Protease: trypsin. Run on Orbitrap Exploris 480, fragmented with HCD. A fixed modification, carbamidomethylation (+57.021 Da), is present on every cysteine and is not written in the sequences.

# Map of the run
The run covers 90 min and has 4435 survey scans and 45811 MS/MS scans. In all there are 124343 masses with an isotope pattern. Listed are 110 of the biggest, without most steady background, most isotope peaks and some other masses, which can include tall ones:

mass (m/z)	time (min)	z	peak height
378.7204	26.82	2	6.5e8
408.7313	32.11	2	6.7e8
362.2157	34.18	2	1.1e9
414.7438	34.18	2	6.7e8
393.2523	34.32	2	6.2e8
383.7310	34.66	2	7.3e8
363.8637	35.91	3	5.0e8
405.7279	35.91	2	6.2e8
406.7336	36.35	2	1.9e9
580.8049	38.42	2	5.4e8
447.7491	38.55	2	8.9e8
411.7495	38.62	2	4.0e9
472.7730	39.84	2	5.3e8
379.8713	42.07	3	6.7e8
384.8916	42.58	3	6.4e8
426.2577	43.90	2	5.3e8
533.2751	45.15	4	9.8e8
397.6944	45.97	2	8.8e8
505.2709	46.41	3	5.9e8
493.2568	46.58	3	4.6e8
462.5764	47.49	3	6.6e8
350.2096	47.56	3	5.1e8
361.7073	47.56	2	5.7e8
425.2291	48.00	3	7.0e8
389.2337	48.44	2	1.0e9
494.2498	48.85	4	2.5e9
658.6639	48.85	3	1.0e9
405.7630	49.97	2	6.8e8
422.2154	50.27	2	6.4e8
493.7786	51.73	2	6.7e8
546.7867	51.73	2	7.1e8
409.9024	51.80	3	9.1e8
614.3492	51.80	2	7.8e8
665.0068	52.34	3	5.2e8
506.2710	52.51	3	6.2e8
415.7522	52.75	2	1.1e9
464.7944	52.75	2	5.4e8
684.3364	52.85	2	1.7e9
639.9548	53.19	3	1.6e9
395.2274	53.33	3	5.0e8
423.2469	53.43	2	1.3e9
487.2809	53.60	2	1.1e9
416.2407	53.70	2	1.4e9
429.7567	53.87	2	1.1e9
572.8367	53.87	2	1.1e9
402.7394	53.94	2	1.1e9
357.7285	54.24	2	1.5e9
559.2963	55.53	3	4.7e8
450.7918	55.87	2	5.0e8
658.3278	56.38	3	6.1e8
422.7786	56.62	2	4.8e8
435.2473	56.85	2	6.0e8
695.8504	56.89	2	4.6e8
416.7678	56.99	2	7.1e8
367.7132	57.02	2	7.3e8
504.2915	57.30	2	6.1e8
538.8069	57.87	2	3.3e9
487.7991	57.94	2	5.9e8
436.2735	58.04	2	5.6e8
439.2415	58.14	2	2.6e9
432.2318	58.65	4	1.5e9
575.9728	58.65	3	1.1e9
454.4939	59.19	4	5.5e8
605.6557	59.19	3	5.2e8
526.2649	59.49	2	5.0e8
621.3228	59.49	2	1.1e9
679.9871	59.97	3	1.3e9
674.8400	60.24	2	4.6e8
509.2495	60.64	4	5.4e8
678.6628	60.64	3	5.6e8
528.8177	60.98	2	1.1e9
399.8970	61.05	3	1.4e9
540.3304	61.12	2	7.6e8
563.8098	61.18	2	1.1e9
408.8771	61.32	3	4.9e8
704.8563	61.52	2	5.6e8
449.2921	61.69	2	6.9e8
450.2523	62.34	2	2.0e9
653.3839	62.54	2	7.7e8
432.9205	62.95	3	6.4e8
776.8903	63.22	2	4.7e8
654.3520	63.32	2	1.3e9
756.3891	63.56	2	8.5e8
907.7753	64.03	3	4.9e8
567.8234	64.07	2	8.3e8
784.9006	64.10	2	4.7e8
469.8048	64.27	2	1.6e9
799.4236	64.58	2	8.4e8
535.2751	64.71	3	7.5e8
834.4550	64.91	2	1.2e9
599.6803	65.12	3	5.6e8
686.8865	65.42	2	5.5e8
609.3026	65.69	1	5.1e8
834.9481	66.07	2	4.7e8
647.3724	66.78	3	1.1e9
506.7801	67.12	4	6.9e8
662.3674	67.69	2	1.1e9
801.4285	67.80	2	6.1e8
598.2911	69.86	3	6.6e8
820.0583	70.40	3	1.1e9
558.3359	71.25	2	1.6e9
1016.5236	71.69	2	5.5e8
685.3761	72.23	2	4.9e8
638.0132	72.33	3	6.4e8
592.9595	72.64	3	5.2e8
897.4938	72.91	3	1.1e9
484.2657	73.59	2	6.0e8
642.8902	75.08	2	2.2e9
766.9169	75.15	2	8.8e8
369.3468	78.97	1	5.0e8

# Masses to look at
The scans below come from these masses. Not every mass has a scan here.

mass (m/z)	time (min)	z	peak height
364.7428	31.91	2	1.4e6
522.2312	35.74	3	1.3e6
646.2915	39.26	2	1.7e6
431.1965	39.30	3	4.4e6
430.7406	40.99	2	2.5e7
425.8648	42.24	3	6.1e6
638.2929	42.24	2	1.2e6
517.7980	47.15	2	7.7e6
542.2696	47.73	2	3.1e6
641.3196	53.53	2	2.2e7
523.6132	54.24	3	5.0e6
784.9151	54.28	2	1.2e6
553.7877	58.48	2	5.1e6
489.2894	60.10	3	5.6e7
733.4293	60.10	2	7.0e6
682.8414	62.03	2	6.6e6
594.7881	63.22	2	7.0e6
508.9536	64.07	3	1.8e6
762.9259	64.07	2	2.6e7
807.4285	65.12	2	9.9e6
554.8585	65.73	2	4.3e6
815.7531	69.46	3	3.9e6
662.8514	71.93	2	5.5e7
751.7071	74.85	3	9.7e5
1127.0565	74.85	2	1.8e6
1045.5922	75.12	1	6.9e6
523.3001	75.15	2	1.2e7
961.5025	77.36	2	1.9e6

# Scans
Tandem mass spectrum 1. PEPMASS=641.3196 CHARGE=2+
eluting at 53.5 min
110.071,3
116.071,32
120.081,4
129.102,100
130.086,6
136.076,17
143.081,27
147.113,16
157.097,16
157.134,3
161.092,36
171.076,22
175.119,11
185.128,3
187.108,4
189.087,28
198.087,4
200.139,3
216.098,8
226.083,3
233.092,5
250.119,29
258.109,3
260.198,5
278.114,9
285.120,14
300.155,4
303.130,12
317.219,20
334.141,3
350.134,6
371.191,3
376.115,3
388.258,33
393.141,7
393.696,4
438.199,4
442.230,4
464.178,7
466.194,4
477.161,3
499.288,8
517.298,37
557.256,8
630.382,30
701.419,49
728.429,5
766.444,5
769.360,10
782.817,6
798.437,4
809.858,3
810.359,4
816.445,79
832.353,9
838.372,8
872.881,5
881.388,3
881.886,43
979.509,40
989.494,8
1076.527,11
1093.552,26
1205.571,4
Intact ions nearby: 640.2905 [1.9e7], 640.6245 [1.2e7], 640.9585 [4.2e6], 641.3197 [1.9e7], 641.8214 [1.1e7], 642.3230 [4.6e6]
Peak identities:
* 147.113 = y1
* 260.198 = y2
* 317.219 = y3
* 388.258 = y4
* 517.298 = y5
* 630.382 = y6
* 701.419 = y7
* 816.445 = y8
* 979.509 = y9
* 1093.552 = y10
* 189.087 = b2
* 303.130 = b3
* 466.194 = b4
* 129.102 = y1-H2O
* 130.086 = y1-NH3
* 499.288 = y5-H2O
* 798.437 = y8-H2O
* 1076.527 = y10-NH3
* 171.076 = b2-H2O
* 285.120 = b3-H2O
* 161.092 = a2
* 438.199 = a4
* 157.134 = int AI-CO
* 185.128 = int AI
* 198.087 = int TN-H2O
* 216.098 = int TN
* 250.119 = int NY-CO
* 258.109 = int EAG
* 278.114 = int NY
* 300.155 = int DAI
* 350.134 = int YDA
* 371.191 = int IEAG
* 393.141 = int NYD
* 464.178 = int NYDA
* 136.076 = Y immonium
Candidates:
#1 STNYDAIEAGLK	99%

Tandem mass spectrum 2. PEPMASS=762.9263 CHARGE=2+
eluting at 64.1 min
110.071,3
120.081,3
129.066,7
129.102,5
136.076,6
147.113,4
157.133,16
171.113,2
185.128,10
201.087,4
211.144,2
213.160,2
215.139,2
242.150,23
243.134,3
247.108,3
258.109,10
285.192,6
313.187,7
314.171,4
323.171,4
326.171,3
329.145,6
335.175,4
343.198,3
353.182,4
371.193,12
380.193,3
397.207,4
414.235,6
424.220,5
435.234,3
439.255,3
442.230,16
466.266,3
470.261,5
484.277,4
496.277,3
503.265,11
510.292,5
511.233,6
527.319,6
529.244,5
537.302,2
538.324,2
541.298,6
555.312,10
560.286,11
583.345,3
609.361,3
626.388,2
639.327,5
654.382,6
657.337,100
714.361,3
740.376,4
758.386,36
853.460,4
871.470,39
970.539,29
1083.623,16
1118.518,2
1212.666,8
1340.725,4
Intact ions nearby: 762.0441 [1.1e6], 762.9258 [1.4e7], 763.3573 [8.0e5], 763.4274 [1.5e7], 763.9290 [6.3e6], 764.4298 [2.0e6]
Peak identities:
* 147.113 = y1
* 335.175 = y3
* 503.265 = y5
* 560.286 = y6
* 657.337 = y7
* 758.386 = y8
* 871.470 = y9
* 970.539 = y10
* 1083.623 = y11
* 1212.666 = y12
* 1340.725 = y14
* 185.128 = b2
* 242.150 = b3
* 313.187 = b4
* 442.230 = b5
* 555.312 = b6
* 654.382 = b7
* 129.102 = y1-H2O
* 740.376 = y8-H2O
* 853.460 = y9-H2O
* 424.220 = b5-H2O
* 537.302 = b6-H2O
* 157.133 = a2
* 285.192 = a4
* 414.235 = a5
* 527.319 = a6
* 626.388 = a7
* 129.066 = int GA
* 171.113 = int LG
* 201.087 = int AE
* 213.160 = int LV
* 215.139 = int LT
* 243.134 = int EL
* 258.109 = int GAE
* 314.171 = int AEL
* 323.171 = int PGPA
* 353.182 = int TPGP
* 371.193 = int LGAE
* 380.193 = int PGPAG
* 511.233 = int PGPAGM
Candidates:
#1 ALGAELVLTPGPAGMK	99%

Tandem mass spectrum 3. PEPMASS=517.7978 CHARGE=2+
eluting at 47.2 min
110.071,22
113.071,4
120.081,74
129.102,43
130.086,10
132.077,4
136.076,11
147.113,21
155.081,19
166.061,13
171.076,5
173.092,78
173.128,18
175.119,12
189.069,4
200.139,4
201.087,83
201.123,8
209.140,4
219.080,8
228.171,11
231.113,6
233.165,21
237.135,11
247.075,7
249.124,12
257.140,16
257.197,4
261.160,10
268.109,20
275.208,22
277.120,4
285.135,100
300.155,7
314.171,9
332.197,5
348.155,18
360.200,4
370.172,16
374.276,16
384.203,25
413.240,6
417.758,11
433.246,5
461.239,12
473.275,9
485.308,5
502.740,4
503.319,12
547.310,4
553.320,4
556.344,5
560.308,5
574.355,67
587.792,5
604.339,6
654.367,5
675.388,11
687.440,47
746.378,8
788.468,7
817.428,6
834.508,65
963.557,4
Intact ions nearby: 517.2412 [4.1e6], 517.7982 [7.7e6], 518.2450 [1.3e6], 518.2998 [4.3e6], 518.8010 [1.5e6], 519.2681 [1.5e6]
Peak identities:
* 147.113 = y1
* 275.208 = y2
* 374.276 = y3
* 503.319 = y4
* 574.355 = y5
* 687.440 = y6
* 834.508 = y7
* 417.758 = y7²⁺
* 963.557 = y8
* 201.087 = b2
* 348.155 = b3
* 461.239 = b4
* 129.102 = y1-H2O
* 130.086 = y1-NH3
* 257.197 = y2-H2O
* 485.308 = y4-H2O
* 556.344 = y5-H2O
* 473.275 = y8-H2O²⁺
* 173.092 = a2
* 433.246 = a4
* 228.171 = int VK
* 233.165 = int FL-CO
* 249.124 = int EF-CO
* 261.160 = int FL
* 277.120 = int EF
* 300.155 = int AEV
* 314.171 = int LAE
* 332.197 = int FLA
* 413.240 = int LAEV
* 120.081 = F immonium
Candidates:
#1 AEFLAEVKK	99%

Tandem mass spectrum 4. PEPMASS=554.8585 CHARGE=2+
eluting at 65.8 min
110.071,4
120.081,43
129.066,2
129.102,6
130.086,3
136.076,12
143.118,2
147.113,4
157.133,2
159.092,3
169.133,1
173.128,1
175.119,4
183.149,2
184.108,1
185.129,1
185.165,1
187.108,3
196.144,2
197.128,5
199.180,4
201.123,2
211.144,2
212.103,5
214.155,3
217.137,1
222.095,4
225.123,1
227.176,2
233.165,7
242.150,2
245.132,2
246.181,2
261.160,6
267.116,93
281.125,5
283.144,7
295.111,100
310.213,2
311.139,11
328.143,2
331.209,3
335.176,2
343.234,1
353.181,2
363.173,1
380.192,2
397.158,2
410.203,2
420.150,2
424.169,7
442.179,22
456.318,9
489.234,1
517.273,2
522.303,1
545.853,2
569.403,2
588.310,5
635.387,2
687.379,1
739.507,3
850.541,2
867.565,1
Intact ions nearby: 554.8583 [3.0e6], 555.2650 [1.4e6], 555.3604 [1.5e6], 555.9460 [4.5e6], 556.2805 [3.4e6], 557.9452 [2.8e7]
Peak identities:
* 147.113 = y1
* 246.181 = y2
* 456.318 = y4
* 569.403 = y5
* 739.507 = y7
* 867.565 = y8
* 242.150 = b2
* 129.102 = y1-H2O
* 130.086 = y1-NH3
* 850.541 = y8-NH3
* 225.123 = b2-NH3
* 353.181 = b3-NH3
* 410.203 = b4-NH3
* 522.303 = b5-H2O
* 635.387 = b6-H2O
* 214.155 = a2
* 545.853 = precursor-H2O²⁺
Candidates:
#1 QLQGLIPLVK	90%

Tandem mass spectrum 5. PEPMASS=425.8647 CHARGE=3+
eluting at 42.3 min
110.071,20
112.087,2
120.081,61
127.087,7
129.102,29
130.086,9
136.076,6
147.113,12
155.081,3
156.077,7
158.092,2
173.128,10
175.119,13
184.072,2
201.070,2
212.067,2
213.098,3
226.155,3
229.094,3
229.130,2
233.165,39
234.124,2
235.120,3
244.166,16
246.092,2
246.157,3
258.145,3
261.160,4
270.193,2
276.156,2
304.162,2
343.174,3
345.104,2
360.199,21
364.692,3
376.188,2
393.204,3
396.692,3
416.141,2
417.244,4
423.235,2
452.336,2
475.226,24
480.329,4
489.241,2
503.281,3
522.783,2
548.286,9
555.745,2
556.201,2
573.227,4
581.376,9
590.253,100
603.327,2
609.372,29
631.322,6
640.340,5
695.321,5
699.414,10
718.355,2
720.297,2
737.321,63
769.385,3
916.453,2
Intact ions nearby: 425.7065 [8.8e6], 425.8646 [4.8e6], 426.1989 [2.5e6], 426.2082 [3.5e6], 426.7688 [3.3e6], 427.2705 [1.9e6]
Peak identities:
* 147.113 = y1
* 276.156 = y2
* 503.281 = y4
* 640.340 = y5
* 769.385 = y6
* 916.453 = y7
* 246.092 = b2
* 129.102 = y1-H2O
* 130.086 = y1-NH3
* 258.145 = y2-H2O
* 376.188 = y6-H2O²⁺
* 110.071 = H immonium
* 120.081 = F immonium
Candidates:
#1 MNNFEHNLEK	99%

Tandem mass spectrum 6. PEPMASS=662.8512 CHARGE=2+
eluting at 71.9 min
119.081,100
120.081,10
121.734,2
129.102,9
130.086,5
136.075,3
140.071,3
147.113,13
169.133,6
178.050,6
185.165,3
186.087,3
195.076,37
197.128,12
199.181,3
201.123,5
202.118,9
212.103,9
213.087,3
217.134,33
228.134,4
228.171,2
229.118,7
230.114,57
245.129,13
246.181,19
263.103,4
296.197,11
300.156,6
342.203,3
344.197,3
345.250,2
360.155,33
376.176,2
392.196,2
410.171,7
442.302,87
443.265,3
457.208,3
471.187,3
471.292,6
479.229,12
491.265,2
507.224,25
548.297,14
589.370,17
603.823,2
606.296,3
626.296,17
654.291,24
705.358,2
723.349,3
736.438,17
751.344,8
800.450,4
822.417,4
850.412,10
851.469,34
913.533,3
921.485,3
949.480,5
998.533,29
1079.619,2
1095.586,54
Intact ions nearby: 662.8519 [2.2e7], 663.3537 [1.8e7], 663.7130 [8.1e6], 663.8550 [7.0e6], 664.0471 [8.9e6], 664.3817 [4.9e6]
Peak identities:
* 147.113 = y1
* 246.181 = y2
* 345.250 = y3
* 442.302 = y4
* 589.370 = y5
* 736.438 = y6
* 851.469 = y7
* 998.533 = y8
* 1095.586 = y9
* 548.297 = y9²⁺
* 230.114 = b2
* 129.102 = y1-H2O
* 130.086 = y1-NH3
* 228.171 = y2-H2O
* 212.103 = b2-H2O
* 213.087 = b2-NH3
* 457.208 = b4-NH3
* 202.118 = a2
* 169.133 = int PV-CO
* 197.128 = int PV
* 217.134 = int PF-CO
* 245.129 = int PF
* 263.103 = int FD
* 296.197 = int PVV
* 344.197 = int FPV
* 360.155 = int PFD
* 392.196 = int FFP
* 410.171 = int FDF
* 443.265 = int FPVV
* 491.265 = int FFPV
* 507.224 = int PFDF
* 654.291 = int PFDFF
* 751.344 = int PFDFFP
* 120.081 = F immonium
Candidates:
#1 TQPFDFFPVVK	99%
Further peaks fit a co-eluting peptide: DLALISELPNIK (2+), giving b2 229.118, b3 300.156, y4 471.292, y7 800.450, y8 913.533

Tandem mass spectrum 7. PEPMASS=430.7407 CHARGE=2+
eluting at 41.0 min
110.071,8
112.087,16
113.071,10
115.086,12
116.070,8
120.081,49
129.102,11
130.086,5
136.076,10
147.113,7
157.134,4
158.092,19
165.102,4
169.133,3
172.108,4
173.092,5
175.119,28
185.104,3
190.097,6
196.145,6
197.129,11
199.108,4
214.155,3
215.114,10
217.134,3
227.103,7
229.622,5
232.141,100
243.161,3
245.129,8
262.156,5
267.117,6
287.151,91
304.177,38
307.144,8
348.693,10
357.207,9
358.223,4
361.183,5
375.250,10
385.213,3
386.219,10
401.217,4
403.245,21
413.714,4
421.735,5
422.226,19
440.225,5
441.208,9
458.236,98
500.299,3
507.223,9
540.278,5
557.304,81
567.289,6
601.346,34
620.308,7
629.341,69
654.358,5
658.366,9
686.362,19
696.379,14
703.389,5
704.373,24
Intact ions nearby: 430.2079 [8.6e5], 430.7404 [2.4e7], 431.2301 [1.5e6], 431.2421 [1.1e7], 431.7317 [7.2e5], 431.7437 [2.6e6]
Peak identities:
* 175.119 = y1
* 232.141 = y2
* 361.183 = y3
* 458.236 = y4
* 229.622 = y4²⁺
* 557.304 = y5
* 357.207 = y6²⁺
* 304.177 = b2
* 403.245 = b3
* 500.299 = b4
* 629.341 = b5
* 686.362 = b6
* 158.092 = y1-NH3
* 215.114 = y2-NH3
* 440.225 = y4-H2O
* 441.208 = y4-NH3
* 540.278 = y5-NH3
* 696.379 = y6-NH3
* 348.693 = y6-NH3²⁺
* 287.151 = b2-NH3
* 386.219 = b3-NH3
* 375.250 = a3
* 601.346 = a5
* 658.366 = a6
* 421.735 = precursor-H2O²⁺
* 422.226 = precursor-NH3²⁺
* 169.133 = int VP-CO
* 197.129 = int VP
* 199.108 = int PE-CO
* 227.103 = int PE
* 112.087 = R-NH3 immonium
* 120.081 = F immonium
Candidates:
#1 FRVPEGR	99%

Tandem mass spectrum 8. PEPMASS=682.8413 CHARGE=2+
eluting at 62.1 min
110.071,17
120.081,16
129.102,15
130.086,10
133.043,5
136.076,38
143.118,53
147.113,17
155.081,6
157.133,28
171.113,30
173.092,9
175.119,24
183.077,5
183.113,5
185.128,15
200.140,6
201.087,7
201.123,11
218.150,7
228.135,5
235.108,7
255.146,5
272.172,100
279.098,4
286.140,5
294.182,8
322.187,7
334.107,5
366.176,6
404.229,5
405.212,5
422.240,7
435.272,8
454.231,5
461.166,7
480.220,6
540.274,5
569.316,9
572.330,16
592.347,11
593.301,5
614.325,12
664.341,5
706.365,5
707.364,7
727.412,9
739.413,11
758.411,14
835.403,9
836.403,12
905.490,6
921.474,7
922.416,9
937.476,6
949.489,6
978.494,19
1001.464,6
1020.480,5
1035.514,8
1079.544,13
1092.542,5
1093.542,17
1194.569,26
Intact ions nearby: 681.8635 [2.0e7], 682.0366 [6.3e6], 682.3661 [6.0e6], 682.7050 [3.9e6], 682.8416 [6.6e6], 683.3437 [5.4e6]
Peak identities:
* 175.119 = y1
* 322.187 = y2
* 435.272 = y3
* 572.330 = y4
* 758.411 = y5
* 921.474 = y6
* 978.494 = y7
* 1079.544 = y8
* 540.274 = y8²⁺
* 1194.569 = y9
* 171.113 = b2
* 286.140 = b3
* 143.118 = a2
* 110.071 = H immonium
* 120.081 = F immonium
* 136.076 = Y immonium
Candidates:
#1 AVDTGYWHLFR	99%

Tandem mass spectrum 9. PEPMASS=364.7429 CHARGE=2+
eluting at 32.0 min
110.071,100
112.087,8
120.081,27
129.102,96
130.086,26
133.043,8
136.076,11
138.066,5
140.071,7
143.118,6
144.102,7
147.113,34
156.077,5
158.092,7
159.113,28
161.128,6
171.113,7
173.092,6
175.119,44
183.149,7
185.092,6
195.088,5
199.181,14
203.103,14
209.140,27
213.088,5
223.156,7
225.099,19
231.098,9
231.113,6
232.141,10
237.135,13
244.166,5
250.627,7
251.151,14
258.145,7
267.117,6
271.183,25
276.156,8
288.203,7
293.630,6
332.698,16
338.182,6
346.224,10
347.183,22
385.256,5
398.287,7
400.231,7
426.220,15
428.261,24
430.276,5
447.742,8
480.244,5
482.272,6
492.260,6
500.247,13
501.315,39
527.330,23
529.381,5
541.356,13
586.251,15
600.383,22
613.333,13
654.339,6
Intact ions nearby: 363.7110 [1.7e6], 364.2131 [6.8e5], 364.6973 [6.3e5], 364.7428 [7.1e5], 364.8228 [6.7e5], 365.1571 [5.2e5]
Peak identities:
* 175.119 = y1
* 232.141 = y2
* 430.276 = y4
* 501.315 = y5
* 600.383 = y6
* 158.092 = y1-NH3
* 112.087 = R-NH3 immonium
Candidates:
#1 KVAVVGR	90%

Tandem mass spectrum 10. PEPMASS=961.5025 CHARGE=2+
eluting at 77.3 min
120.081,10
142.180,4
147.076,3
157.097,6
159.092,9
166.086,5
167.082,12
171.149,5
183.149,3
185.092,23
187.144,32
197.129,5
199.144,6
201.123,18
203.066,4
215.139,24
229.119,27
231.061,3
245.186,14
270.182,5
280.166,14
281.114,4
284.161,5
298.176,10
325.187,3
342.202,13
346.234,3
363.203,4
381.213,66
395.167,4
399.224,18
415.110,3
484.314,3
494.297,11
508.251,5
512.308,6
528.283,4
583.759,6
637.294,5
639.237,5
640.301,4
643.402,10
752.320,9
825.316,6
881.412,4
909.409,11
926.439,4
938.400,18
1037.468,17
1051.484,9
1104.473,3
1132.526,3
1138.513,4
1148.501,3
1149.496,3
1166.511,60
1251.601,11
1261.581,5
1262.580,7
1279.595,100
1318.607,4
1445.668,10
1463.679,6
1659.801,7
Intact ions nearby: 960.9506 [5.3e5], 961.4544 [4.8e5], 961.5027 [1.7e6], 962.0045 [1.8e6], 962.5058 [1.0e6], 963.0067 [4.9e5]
Peak identities:
* 245.186 = y2
* 346.234 = y3
* 643.402 = y6
* 229.119 = b2
* 342.202 = b3
* 528.283 = b4
* 909.409 = b7
* 1037.468 = b8
* 1166.511 = b9
* 583.759 = b9²⁺
* 1279.595 = b10
* 640.301 = b10²⁺
* 1463.679 = b12
* 1148.501 = b9-H2O
* 1261.581 = b10-H2O
* 1445.668 = b12-H2O
* 1659.801 = b14-H2O
* 201.123 = a2
* 881.412 = a7
* 1138.513 = a9
* 1251.601 = a10
* 157.097 = int PS-CO
* 167.082 = int PS-H2O
* 185.092 = int PS
* 187.144 = int IT-CO
* 197.129 = int IT-H2O
* 215.139 = int IT
* 280.166 = int LPS-H2O
* 298.176 = int LPS
* 395.167 = int EHQ
* 399.224 = int PSIT
* 508.251 = int HQEL
* 512.308 = int PSITI
* 159.092 = W immonium
* 1149.496 = b9-H2O isotope
* 1262.580 = b10-H2O isotope
Candidates:
#1 DLLWDEHQELPSITIL	99%

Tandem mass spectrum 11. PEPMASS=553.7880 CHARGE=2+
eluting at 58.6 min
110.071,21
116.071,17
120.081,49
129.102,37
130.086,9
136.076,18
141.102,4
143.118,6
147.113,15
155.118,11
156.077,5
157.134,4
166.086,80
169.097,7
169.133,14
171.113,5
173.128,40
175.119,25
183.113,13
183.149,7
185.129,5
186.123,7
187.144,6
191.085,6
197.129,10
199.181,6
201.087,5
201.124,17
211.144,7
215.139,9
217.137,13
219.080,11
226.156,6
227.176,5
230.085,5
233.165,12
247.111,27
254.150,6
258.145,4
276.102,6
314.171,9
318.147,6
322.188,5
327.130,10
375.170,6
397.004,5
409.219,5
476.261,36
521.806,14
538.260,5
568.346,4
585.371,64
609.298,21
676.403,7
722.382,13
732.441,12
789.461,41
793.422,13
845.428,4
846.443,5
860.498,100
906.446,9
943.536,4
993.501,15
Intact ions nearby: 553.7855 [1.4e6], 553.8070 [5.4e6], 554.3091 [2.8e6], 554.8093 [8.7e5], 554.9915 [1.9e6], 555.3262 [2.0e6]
Peak identities:
* 175.119 = y1
* 322.188 = y2
* 476.261 = y4
* 906.446 = y8
* 201.124 = b2
* 183.113 = b2-H2O
* 173.128 = a2
* 120.081 = F immonium
Candidates:
#1 TVMAIDPGFR	90%
Further peaks fit a co-eluting peptide: VM(ox)AGFPVTIR (2+), giving b2 247.111, b3 318.147, b4 375.170, y5 585.371, y6 732.441, y7 789.461, y8 860.498

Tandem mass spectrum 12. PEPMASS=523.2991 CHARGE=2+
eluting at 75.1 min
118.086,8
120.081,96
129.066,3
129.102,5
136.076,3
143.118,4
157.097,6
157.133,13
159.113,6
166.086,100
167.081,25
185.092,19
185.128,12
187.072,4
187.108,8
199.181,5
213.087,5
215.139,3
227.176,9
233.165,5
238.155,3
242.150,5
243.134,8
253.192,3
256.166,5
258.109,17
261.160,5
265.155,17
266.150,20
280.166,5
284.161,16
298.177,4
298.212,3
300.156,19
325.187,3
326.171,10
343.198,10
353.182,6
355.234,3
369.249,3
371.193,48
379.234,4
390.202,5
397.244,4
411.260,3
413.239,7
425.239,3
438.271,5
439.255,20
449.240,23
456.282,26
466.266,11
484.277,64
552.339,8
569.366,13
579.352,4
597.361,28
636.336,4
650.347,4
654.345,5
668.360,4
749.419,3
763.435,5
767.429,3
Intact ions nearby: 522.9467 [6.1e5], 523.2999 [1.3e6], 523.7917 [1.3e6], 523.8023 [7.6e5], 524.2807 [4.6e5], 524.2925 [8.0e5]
Peak identities:
* 166.086 = y1
* 265.155 = y2
* 449.240 = y4
* 185.128 = b2
* 242.150 = b3
* 371.193 = b4
* 484.277 = b5
* 597.361 = b6
* 353.182 = b4-H2O
* 466.266 = b5-H2O
* 579.352 = b6-H2O
* 763.435 = b8-H2O
* 157.133 = a2
* 343.198 = a4
* 456.282 = a5
* 569.366 = a6
* 129.066 = int AG
* 157.097 = int PS-CO
* 159.113 = int SV-CO
* 167.081 = int PS-H2O
* 185.092 = int PS
* 187.072 = int GE
* 187.108 = int SV
* 199.181 = int LL-CO
* 215.139 = int EL-CO
* 227.176 = int LL
* 243.134 = int EL
* 258.109 = int AGE
* 266.150 = int PSV-H2O
* 280.166 = int LPS-H2O
* 284.161 = int PSV
* 298.177 = int LPS
* 300.156 = int GEL
* 397.244 = int LPSV
* 411.260 = int LLPS
* 413.239 = int GELL
* 120.081 = F immonium
Candidates:
#1 IAGELLPSVF	99%

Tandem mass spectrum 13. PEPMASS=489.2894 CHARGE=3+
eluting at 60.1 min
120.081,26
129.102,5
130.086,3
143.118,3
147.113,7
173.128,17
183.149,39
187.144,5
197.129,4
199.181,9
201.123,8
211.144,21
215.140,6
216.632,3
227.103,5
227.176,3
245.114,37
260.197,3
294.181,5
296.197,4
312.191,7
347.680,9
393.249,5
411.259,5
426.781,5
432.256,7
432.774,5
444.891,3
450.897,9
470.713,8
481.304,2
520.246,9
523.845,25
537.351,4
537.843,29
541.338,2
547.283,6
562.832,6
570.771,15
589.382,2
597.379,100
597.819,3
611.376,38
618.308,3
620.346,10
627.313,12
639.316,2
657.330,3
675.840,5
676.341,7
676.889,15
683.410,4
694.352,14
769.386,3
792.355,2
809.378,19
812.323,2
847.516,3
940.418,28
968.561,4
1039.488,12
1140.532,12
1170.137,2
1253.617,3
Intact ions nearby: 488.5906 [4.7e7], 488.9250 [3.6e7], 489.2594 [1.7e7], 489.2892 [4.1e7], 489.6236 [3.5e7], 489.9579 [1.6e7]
Peak identities:
* 245.114 = y2
* 968.561 = y8
* 562.832 = y9²⁺
* 620.346 = y10²⁺
* 676.889 = y11²⁺
* 227.176 = b2
* 432.774 = b7²⁺
* 481.304 = b8²⁺
* 537.843 = b9²⁺
* 611.376 = b10²⁺
* 227.103 = y2-H2O
* 847.516 = b7-NH3
* 199.181 = a2
* 120.081 = F immonium
Candidates:
#1 LIDRPIRPLFPE	99%

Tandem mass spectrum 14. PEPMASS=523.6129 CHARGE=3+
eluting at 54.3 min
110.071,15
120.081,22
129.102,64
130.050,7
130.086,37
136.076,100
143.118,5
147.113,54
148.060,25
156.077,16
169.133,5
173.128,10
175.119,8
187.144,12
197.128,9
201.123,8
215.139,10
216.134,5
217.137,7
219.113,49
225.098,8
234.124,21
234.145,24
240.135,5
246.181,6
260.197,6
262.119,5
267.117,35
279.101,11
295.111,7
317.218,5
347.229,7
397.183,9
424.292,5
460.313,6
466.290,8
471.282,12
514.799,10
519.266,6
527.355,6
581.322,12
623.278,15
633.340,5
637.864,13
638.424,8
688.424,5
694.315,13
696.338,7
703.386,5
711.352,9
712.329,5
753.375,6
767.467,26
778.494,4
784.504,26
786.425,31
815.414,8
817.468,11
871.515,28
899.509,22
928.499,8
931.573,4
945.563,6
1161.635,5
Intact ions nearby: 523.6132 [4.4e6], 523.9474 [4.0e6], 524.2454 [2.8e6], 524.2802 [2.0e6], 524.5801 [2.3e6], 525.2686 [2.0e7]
Peak identities:
* 147.113 = y1
* 234.145 = y2
* 347.229 = y3
* 460.313 = y4
* 688.424 = y6
* 817.468 = y7
* 945.563 = y8
* 1161.635 = y10
* 581.322 = y10²⁺
* 637.864 = y11²⁺
* 703.386 = y12²⁺
* 295.111 = b2
* 129.102 = y1-H2O
* 130.086 = y1-NH3
* 216.134 = y2-H2O
* 267.117 = a2
* 136.076 = Y immonium
Candidates:
#1 YMLSEKEEVLISK	99%

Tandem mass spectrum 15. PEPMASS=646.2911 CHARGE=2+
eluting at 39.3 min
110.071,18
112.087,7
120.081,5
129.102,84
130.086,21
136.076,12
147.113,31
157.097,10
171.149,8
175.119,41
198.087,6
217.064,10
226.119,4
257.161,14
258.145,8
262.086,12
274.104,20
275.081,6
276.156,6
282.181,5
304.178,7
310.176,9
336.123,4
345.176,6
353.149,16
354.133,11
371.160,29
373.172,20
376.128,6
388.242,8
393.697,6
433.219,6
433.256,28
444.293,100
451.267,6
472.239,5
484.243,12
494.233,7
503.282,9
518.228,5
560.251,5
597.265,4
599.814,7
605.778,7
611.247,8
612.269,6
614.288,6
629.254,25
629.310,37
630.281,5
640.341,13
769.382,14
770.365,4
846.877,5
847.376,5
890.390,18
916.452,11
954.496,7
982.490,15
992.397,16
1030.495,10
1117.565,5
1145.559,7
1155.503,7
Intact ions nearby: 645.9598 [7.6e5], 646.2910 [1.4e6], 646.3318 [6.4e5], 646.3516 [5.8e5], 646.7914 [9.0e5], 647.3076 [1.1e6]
Compared with scan 5, this peptide measures about 16.00 Da heavier. Recurring here: scan 5's y1, y2, y4, y5, y6 and y7. Moved by the same mass: that scan's b2 to 262.086.
Peak identities:
* 147.113 = y1
* 276.156 = y2
* 503.282 = y4
* 640.341 = y5
* 769.382 = y6
* 916.452 = y7
* 1030.495 = y8
* 262.086 = b2
* 376.128 = b3
* 129.102 = y1-H2O
* 130.086 = y1-NH3
* 258.145 = y2-H2O
* 198.087 = b2-CH4SO
* 614.288 = precursor-CH4SO²⁺
* 110.071 = H immonium
* 120.081 = F immonium
Candidates:
#1 M(ox)NNFEHNLEK	99%

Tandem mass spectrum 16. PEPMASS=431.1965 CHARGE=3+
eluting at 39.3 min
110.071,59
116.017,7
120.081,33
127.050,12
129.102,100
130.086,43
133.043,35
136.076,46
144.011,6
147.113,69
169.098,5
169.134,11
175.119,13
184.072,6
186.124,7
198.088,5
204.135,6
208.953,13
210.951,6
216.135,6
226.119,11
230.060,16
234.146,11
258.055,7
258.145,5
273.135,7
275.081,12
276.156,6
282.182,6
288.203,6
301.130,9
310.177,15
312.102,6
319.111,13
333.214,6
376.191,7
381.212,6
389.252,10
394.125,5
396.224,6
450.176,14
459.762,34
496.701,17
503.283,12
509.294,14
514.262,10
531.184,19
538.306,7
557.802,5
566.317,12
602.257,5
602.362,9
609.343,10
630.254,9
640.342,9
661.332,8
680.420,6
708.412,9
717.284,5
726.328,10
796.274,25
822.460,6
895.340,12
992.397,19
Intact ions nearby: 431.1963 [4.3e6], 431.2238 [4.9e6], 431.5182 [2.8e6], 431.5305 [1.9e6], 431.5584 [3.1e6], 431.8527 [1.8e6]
Same neutral mass as scan 15, in a different charge state and at about the same time. Shared peaks include scan 15's y1, y2, y4 and y5.
Peak identities:
* 147.113 = y1
* 276.156 = y2
* 503.283 = y4
* 640.342 = y5
* 129.102 = y1-H2O
* 130.086 = y1-NH3
* 258.145 = y2-H2O
* 376.191 = y6-H2O²⁺
* 198.088 = b2-CH4SO
* 110.071 = H immonium
* 120.081 = F immonium
Candidates:
#1 M(ox)NNFEHNLEK	90%

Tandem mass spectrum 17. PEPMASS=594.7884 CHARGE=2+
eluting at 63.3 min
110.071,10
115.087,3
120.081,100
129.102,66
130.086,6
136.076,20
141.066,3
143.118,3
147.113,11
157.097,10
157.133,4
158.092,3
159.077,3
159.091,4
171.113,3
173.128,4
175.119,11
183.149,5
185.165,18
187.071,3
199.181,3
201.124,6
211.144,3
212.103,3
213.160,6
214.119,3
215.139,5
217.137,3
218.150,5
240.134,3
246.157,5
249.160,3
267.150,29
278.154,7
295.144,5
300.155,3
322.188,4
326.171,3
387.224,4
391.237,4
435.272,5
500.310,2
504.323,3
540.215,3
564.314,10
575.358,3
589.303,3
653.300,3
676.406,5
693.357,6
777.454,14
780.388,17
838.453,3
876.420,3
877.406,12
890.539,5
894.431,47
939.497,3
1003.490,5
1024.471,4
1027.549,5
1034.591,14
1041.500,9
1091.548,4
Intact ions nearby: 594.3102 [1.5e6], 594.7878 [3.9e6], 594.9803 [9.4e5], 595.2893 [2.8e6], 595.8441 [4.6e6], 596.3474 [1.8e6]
Peak identities:
* 175.119 = y1
* 322.188 = y2
* 435.272 = y3
* 564.314 = y4
* 693.357 = y5
* 780.388 = y6
* 894.431 = y7
* 1041.500 = y8
* 295.144 = b2
* 158.092 = y1-NH3
* 876.420 = y7-H2O
* 877.406 = y7-NH3
* 1024.471 = y8-NH3
* 267.150 = a2
* 120.081 = F immonium
Candidates:
#1 FFNSEELFR	99%

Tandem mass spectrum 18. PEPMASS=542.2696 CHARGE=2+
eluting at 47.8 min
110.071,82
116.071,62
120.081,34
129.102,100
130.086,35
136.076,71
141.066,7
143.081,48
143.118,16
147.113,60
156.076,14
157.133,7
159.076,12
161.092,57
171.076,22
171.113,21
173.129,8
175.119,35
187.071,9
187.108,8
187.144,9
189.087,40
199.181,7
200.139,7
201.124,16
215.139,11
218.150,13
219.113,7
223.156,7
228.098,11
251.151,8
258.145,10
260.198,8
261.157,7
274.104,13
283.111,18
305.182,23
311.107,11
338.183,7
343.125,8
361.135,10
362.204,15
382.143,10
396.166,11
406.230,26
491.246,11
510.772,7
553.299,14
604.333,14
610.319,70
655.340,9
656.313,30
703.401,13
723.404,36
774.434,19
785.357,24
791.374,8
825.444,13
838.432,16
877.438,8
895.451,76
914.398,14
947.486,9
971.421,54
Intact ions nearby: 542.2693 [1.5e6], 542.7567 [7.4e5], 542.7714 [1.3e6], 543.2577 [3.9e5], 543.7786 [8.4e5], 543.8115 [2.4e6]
Peak identities:
* 147.113 = y1
* 218.150 = y2
* 305.182 = y3
* 406.230 = y4
* 553.299 = y5
* 610.319 = y6
* 723.404 = y7
* 362.204 = y7²⁺
* 838.432 = y8
* 895.451 = y9
* 189.087 = b2
* 361.135 = b4
* 129.102 = y1-H2O
* 130.086 = y1-NH3
* 200.139 = y2-H2O
* 201.124 = y2-NH3
* 877.438 = y9-H2O
* 171.076 = b2-H2O
* 228.098 = b3-H2O
* 343.125 = b4-H2O
* 161.092 = a2
* 141.066 = int TG-H2O
* 143.118 = int LG-CO
* 159.076 = int TG
* 171.113 = int LG
* 274.104 = int TGD
* 120.081 = F immonium
Candidates:
#1 STGDLGFTSAK	99%

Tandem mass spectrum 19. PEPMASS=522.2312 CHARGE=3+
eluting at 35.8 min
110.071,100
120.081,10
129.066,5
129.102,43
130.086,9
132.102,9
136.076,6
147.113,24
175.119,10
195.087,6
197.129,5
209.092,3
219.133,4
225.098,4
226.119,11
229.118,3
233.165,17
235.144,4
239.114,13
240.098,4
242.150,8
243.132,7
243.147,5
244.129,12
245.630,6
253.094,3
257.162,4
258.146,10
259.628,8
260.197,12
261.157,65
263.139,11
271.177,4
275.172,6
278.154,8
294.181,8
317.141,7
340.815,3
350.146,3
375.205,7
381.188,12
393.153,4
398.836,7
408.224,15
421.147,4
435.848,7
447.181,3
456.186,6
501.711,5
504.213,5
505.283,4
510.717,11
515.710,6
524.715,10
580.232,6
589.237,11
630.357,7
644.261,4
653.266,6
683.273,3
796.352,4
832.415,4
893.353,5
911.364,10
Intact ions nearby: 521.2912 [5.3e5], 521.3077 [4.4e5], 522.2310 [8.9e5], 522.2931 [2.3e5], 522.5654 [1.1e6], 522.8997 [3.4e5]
Peak identities:
* 132.102 = y1
* 239.114 = b2
* 381.188 = b4
* 259.628 = b5²⁺
* 317.141 = b6²⁺
* 911.364 = b8
* 456.186 = b8²⁺
* 524.715 = b9²⁺
* 589.237 = b10²⁺
* 653.266 = b11²⁺
* 242.150 = y2-H2O
* 243.132 = y2-NH3
* 893.353 = b8-H2O
* 447.181 = b8-H2O²⁺
* 515.710 = b9-H2O²⁺
* 580.232 = b10-H2O²⁺
* 644.261 = b11-H2O²⁺
* 226.119 = int TAA-H2O
* 244.129 = int TAA
* 110.071 = H immonium
* 136.076 = Y immonium
Candidates:
#1 HTAAHDYDHEQQL	99%

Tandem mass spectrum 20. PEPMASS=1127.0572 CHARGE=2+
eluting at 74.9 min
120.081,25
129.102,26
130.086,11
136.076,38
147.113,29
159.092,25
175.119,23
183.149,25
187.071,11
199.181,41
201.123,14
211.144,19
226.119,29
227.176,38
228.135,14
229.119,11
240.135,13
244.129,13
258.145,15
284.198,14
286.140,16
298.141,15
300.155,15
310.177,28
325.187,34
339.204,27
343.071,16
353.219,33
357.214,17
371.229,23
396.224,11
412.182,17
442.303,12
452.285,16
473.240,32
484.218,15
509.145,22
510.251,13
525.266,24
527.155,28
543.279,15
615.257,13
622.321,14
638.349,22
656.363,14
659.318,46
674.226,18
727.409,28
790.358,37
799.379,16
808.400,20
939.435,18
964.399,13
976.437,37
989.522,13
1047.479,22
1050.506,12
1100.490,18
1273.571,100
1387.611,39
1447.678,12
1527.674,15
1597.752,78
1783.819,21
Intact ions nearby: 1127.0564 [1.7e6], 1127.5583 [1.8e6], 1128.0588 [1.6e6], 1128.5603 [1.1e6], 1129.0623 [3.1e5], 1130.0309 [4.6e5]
Peak identities:
* 147.113 = y1
* 310.177 = y2
* 473.240 = y3
* 659.318 = y4
* 790.358 = y5
* 976.437 = y6
* 1047.479 = y7
* 1273.571 = y9
* 1387.611 = y10
* 1597.752 = y12
* 799.379 = y12²⁺
* 1783.819 = y14
* 227.176 = b2
* 284.198 = b3
* 371.229 = b4
* 656.363 = b7
* 129.102 = y1-H2O
* 130.086 = y1-NH3
* 353.219 = b4-H2O
* 452.285 = b5-H2O
* 638.349 = b7-H2O
* 199.181 = a2
* 183.149 = int PI-CO
* 187.071 = int GE
* 211.144 = int PI
* 226.119 = int GSV-H2O
* 228.135 = int IN
* 240.135 = int LGS-H2O
* 244.129 = int GSV
* 258.145 = int LGS
* 286.140 = int VGE
* 298.141 = int PEA
* 325.187 = int PIN
* 357.214 = int LGSV
* 412.182 = int NPEA
* 484.218 = int PEAW
* 615.257 = int PEAWM
* 622.321 = int PINPEA
* 136.076 = Y immonium
* 159.092 = W immonium
Candidates:
#1 LLGSVGEPINPEAWMWYYK	99%

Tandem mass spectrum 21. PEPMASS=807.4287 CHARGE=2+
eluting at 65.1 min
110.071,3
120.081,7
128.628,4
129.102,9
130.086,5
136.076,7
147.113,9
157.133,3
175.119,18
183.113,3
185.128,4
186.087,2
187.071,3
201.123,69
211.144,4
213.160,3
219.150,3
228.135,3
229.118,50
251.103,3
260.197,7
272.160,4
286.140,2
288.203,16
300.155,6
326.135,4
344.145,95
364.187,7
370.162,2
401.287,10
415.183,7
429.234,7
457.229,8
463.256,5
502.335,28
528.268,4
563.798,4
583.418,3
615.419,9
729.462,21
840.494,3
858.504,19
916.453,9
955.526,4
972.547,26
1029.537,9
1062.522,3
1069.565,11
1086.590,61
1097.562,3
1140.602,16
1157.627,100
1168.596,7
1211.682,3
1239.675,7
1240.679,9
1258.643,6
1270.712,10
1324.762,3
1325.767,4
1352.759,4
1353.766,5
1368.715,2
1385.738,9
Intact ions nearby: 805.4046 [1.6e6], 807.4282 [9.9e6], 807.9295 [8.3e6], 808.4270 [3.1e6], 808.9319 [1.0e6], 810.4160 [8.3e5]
Peak identities:
* 175.119 = y1
* 288.203 = y2
* 401.287 = y3
* 502.335 = y4
* 615.419 = y5
* 729.462 = y6
* 858.504 = y7
* 972.547 = y8
* 1086.590 = y9
* 1157.627 = y10
* 1270.712 = y11
* 1385.738 = y12
* 229.118 = b2
* 344.145 = b3
* 457.229 = b4
* 528.268 = b5
* 840.494 = y7-H2O
* 955.526 = y8-NH3
* 1069.565 = y9-NH3
* 1140.602 = y10-NH3
* 1368.715 = y12-NH3
* 326.135 = b3-H2O
* 201.123 = a2
* 429.234 = a4
* 157.133 = int IA-CO
* 185.128 = int IA
* 186.087 = int AN
* 228.135 = int NI
* 300.155 = int DIA
Candidates:
#1 DLDIANNENITILR	99%

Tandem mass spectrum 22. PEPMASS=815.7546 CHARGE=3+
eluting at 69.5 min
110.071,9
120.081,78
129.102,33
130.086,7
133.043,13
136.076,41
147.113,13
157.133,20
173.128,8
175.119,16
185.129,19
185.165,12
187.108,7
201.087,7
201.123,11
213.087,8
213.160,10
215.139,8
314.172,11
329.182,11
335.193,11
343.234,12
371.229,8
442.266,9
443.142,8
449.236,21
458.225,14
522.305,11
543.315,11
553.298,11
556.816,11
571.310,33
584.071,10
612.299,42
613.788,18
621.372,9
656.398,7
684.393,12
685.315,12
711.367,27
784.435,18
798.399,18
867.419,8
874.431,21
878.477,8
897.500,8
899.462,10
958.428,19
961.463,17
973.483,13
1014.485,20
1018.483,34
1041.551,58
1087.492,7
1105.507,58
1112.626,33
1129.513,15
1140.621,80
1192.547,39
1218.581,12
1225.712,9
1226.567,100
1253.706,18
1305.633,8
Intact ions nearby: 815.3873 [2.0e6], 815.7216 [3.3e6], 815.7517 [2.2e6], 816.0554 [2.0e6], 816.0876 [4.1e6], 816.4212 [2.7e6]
Peak identities:
* 147.113 = y1
* 335.193 = y3
* 449.236 = y4
* 612.299 = y5
* 711.367 = y6
* 874.431 = y7
* 961.463 = y8
* 1018.483 = y9
* 1105.507 = y10
* 1192.547 = y11
* 1305.633 = y12
* 185.129 = b2
* 897.500 = b7
* 1041.551 = b9
* 1140.621 = b10
* 1253.706 = b11
* 129.102 = y1-H2O
* 130.086 = y1-NH3
* 157.133 = a2
* 1112.626 = a10
* 1225.712 = a11
* 173.128 = int LS-CO
* 185.165 = int VL-CO
* 201.123 = int LS
* 213.160 = int VL
* 120.081 = F immonium
* 136.076 = Y immonium
Candidates:
#1 LAFFRVYSGVLSSGSYVYNSTK	99%
Further peaks fit a co-eluting peptide: KPDSQEICFIPDDDYVSFIR (3+), giving y1 175.119, y4 522.305, y5 621.372, b6 685.315, y6 784.435, b7 798.399, y7 899.462, b8 958.428, y8 1014.485, y9 1129.513, b10 1218.581, y10 1226.567

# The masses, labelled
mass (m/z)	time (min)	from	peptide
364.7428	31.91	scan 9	KVAVVGR
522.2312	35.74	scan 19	HTAAHDYDHEQQL
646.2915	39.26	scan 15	M(ox)NNFEHNLEK
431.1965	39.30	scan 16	M(ox)NNFEHNLEK
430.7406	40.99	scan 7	FRVPEGR
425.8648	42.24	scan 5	MNNFEHNLEK
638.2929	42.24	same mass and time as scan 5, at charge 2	MNNFEHNLEK
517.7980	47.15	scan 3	AEFLAEVKK
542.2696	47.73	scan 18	STGDLGFTSAK
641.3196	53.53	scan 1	STNYDAIEAGLK
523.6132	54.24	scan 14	YMLSEKEEVLISK
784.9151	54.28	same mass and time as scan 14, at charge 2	YMLSEKEEVLISK
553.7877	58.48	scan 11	TVMAIDPGFR
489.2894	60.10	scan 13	LIDRPIRPLFPE
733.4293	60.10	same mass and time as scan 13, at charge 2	LIDRPIRPLFPE
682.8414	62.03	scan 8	AVDTGYWHLFR
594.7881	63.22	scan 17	FFNSEELFR
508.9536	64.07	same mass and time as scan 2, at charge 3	ALGAELVLTPGPAGMK
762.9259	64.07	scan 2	ALGAELVLTPGPAGMK
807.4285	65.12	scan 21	DLDIANNENITILR
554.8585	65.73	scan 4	QLQGLIPLVK
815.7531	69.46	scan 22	LAFFRVYSGVLSSGSYVYNSTK
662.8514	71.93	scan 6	TQPFDFFPVVK
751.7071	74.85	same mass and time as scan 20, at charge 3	LLGSVGEPINPEAWMWYYK
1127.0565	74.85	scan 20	LLGSVGEPINPEAWMWYYK
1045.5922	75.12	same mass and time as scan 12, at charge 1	IAGELLPSVF
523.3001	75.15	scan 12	IAGELLPSVF
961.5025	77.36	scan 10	DLLWDEHQELPSITIL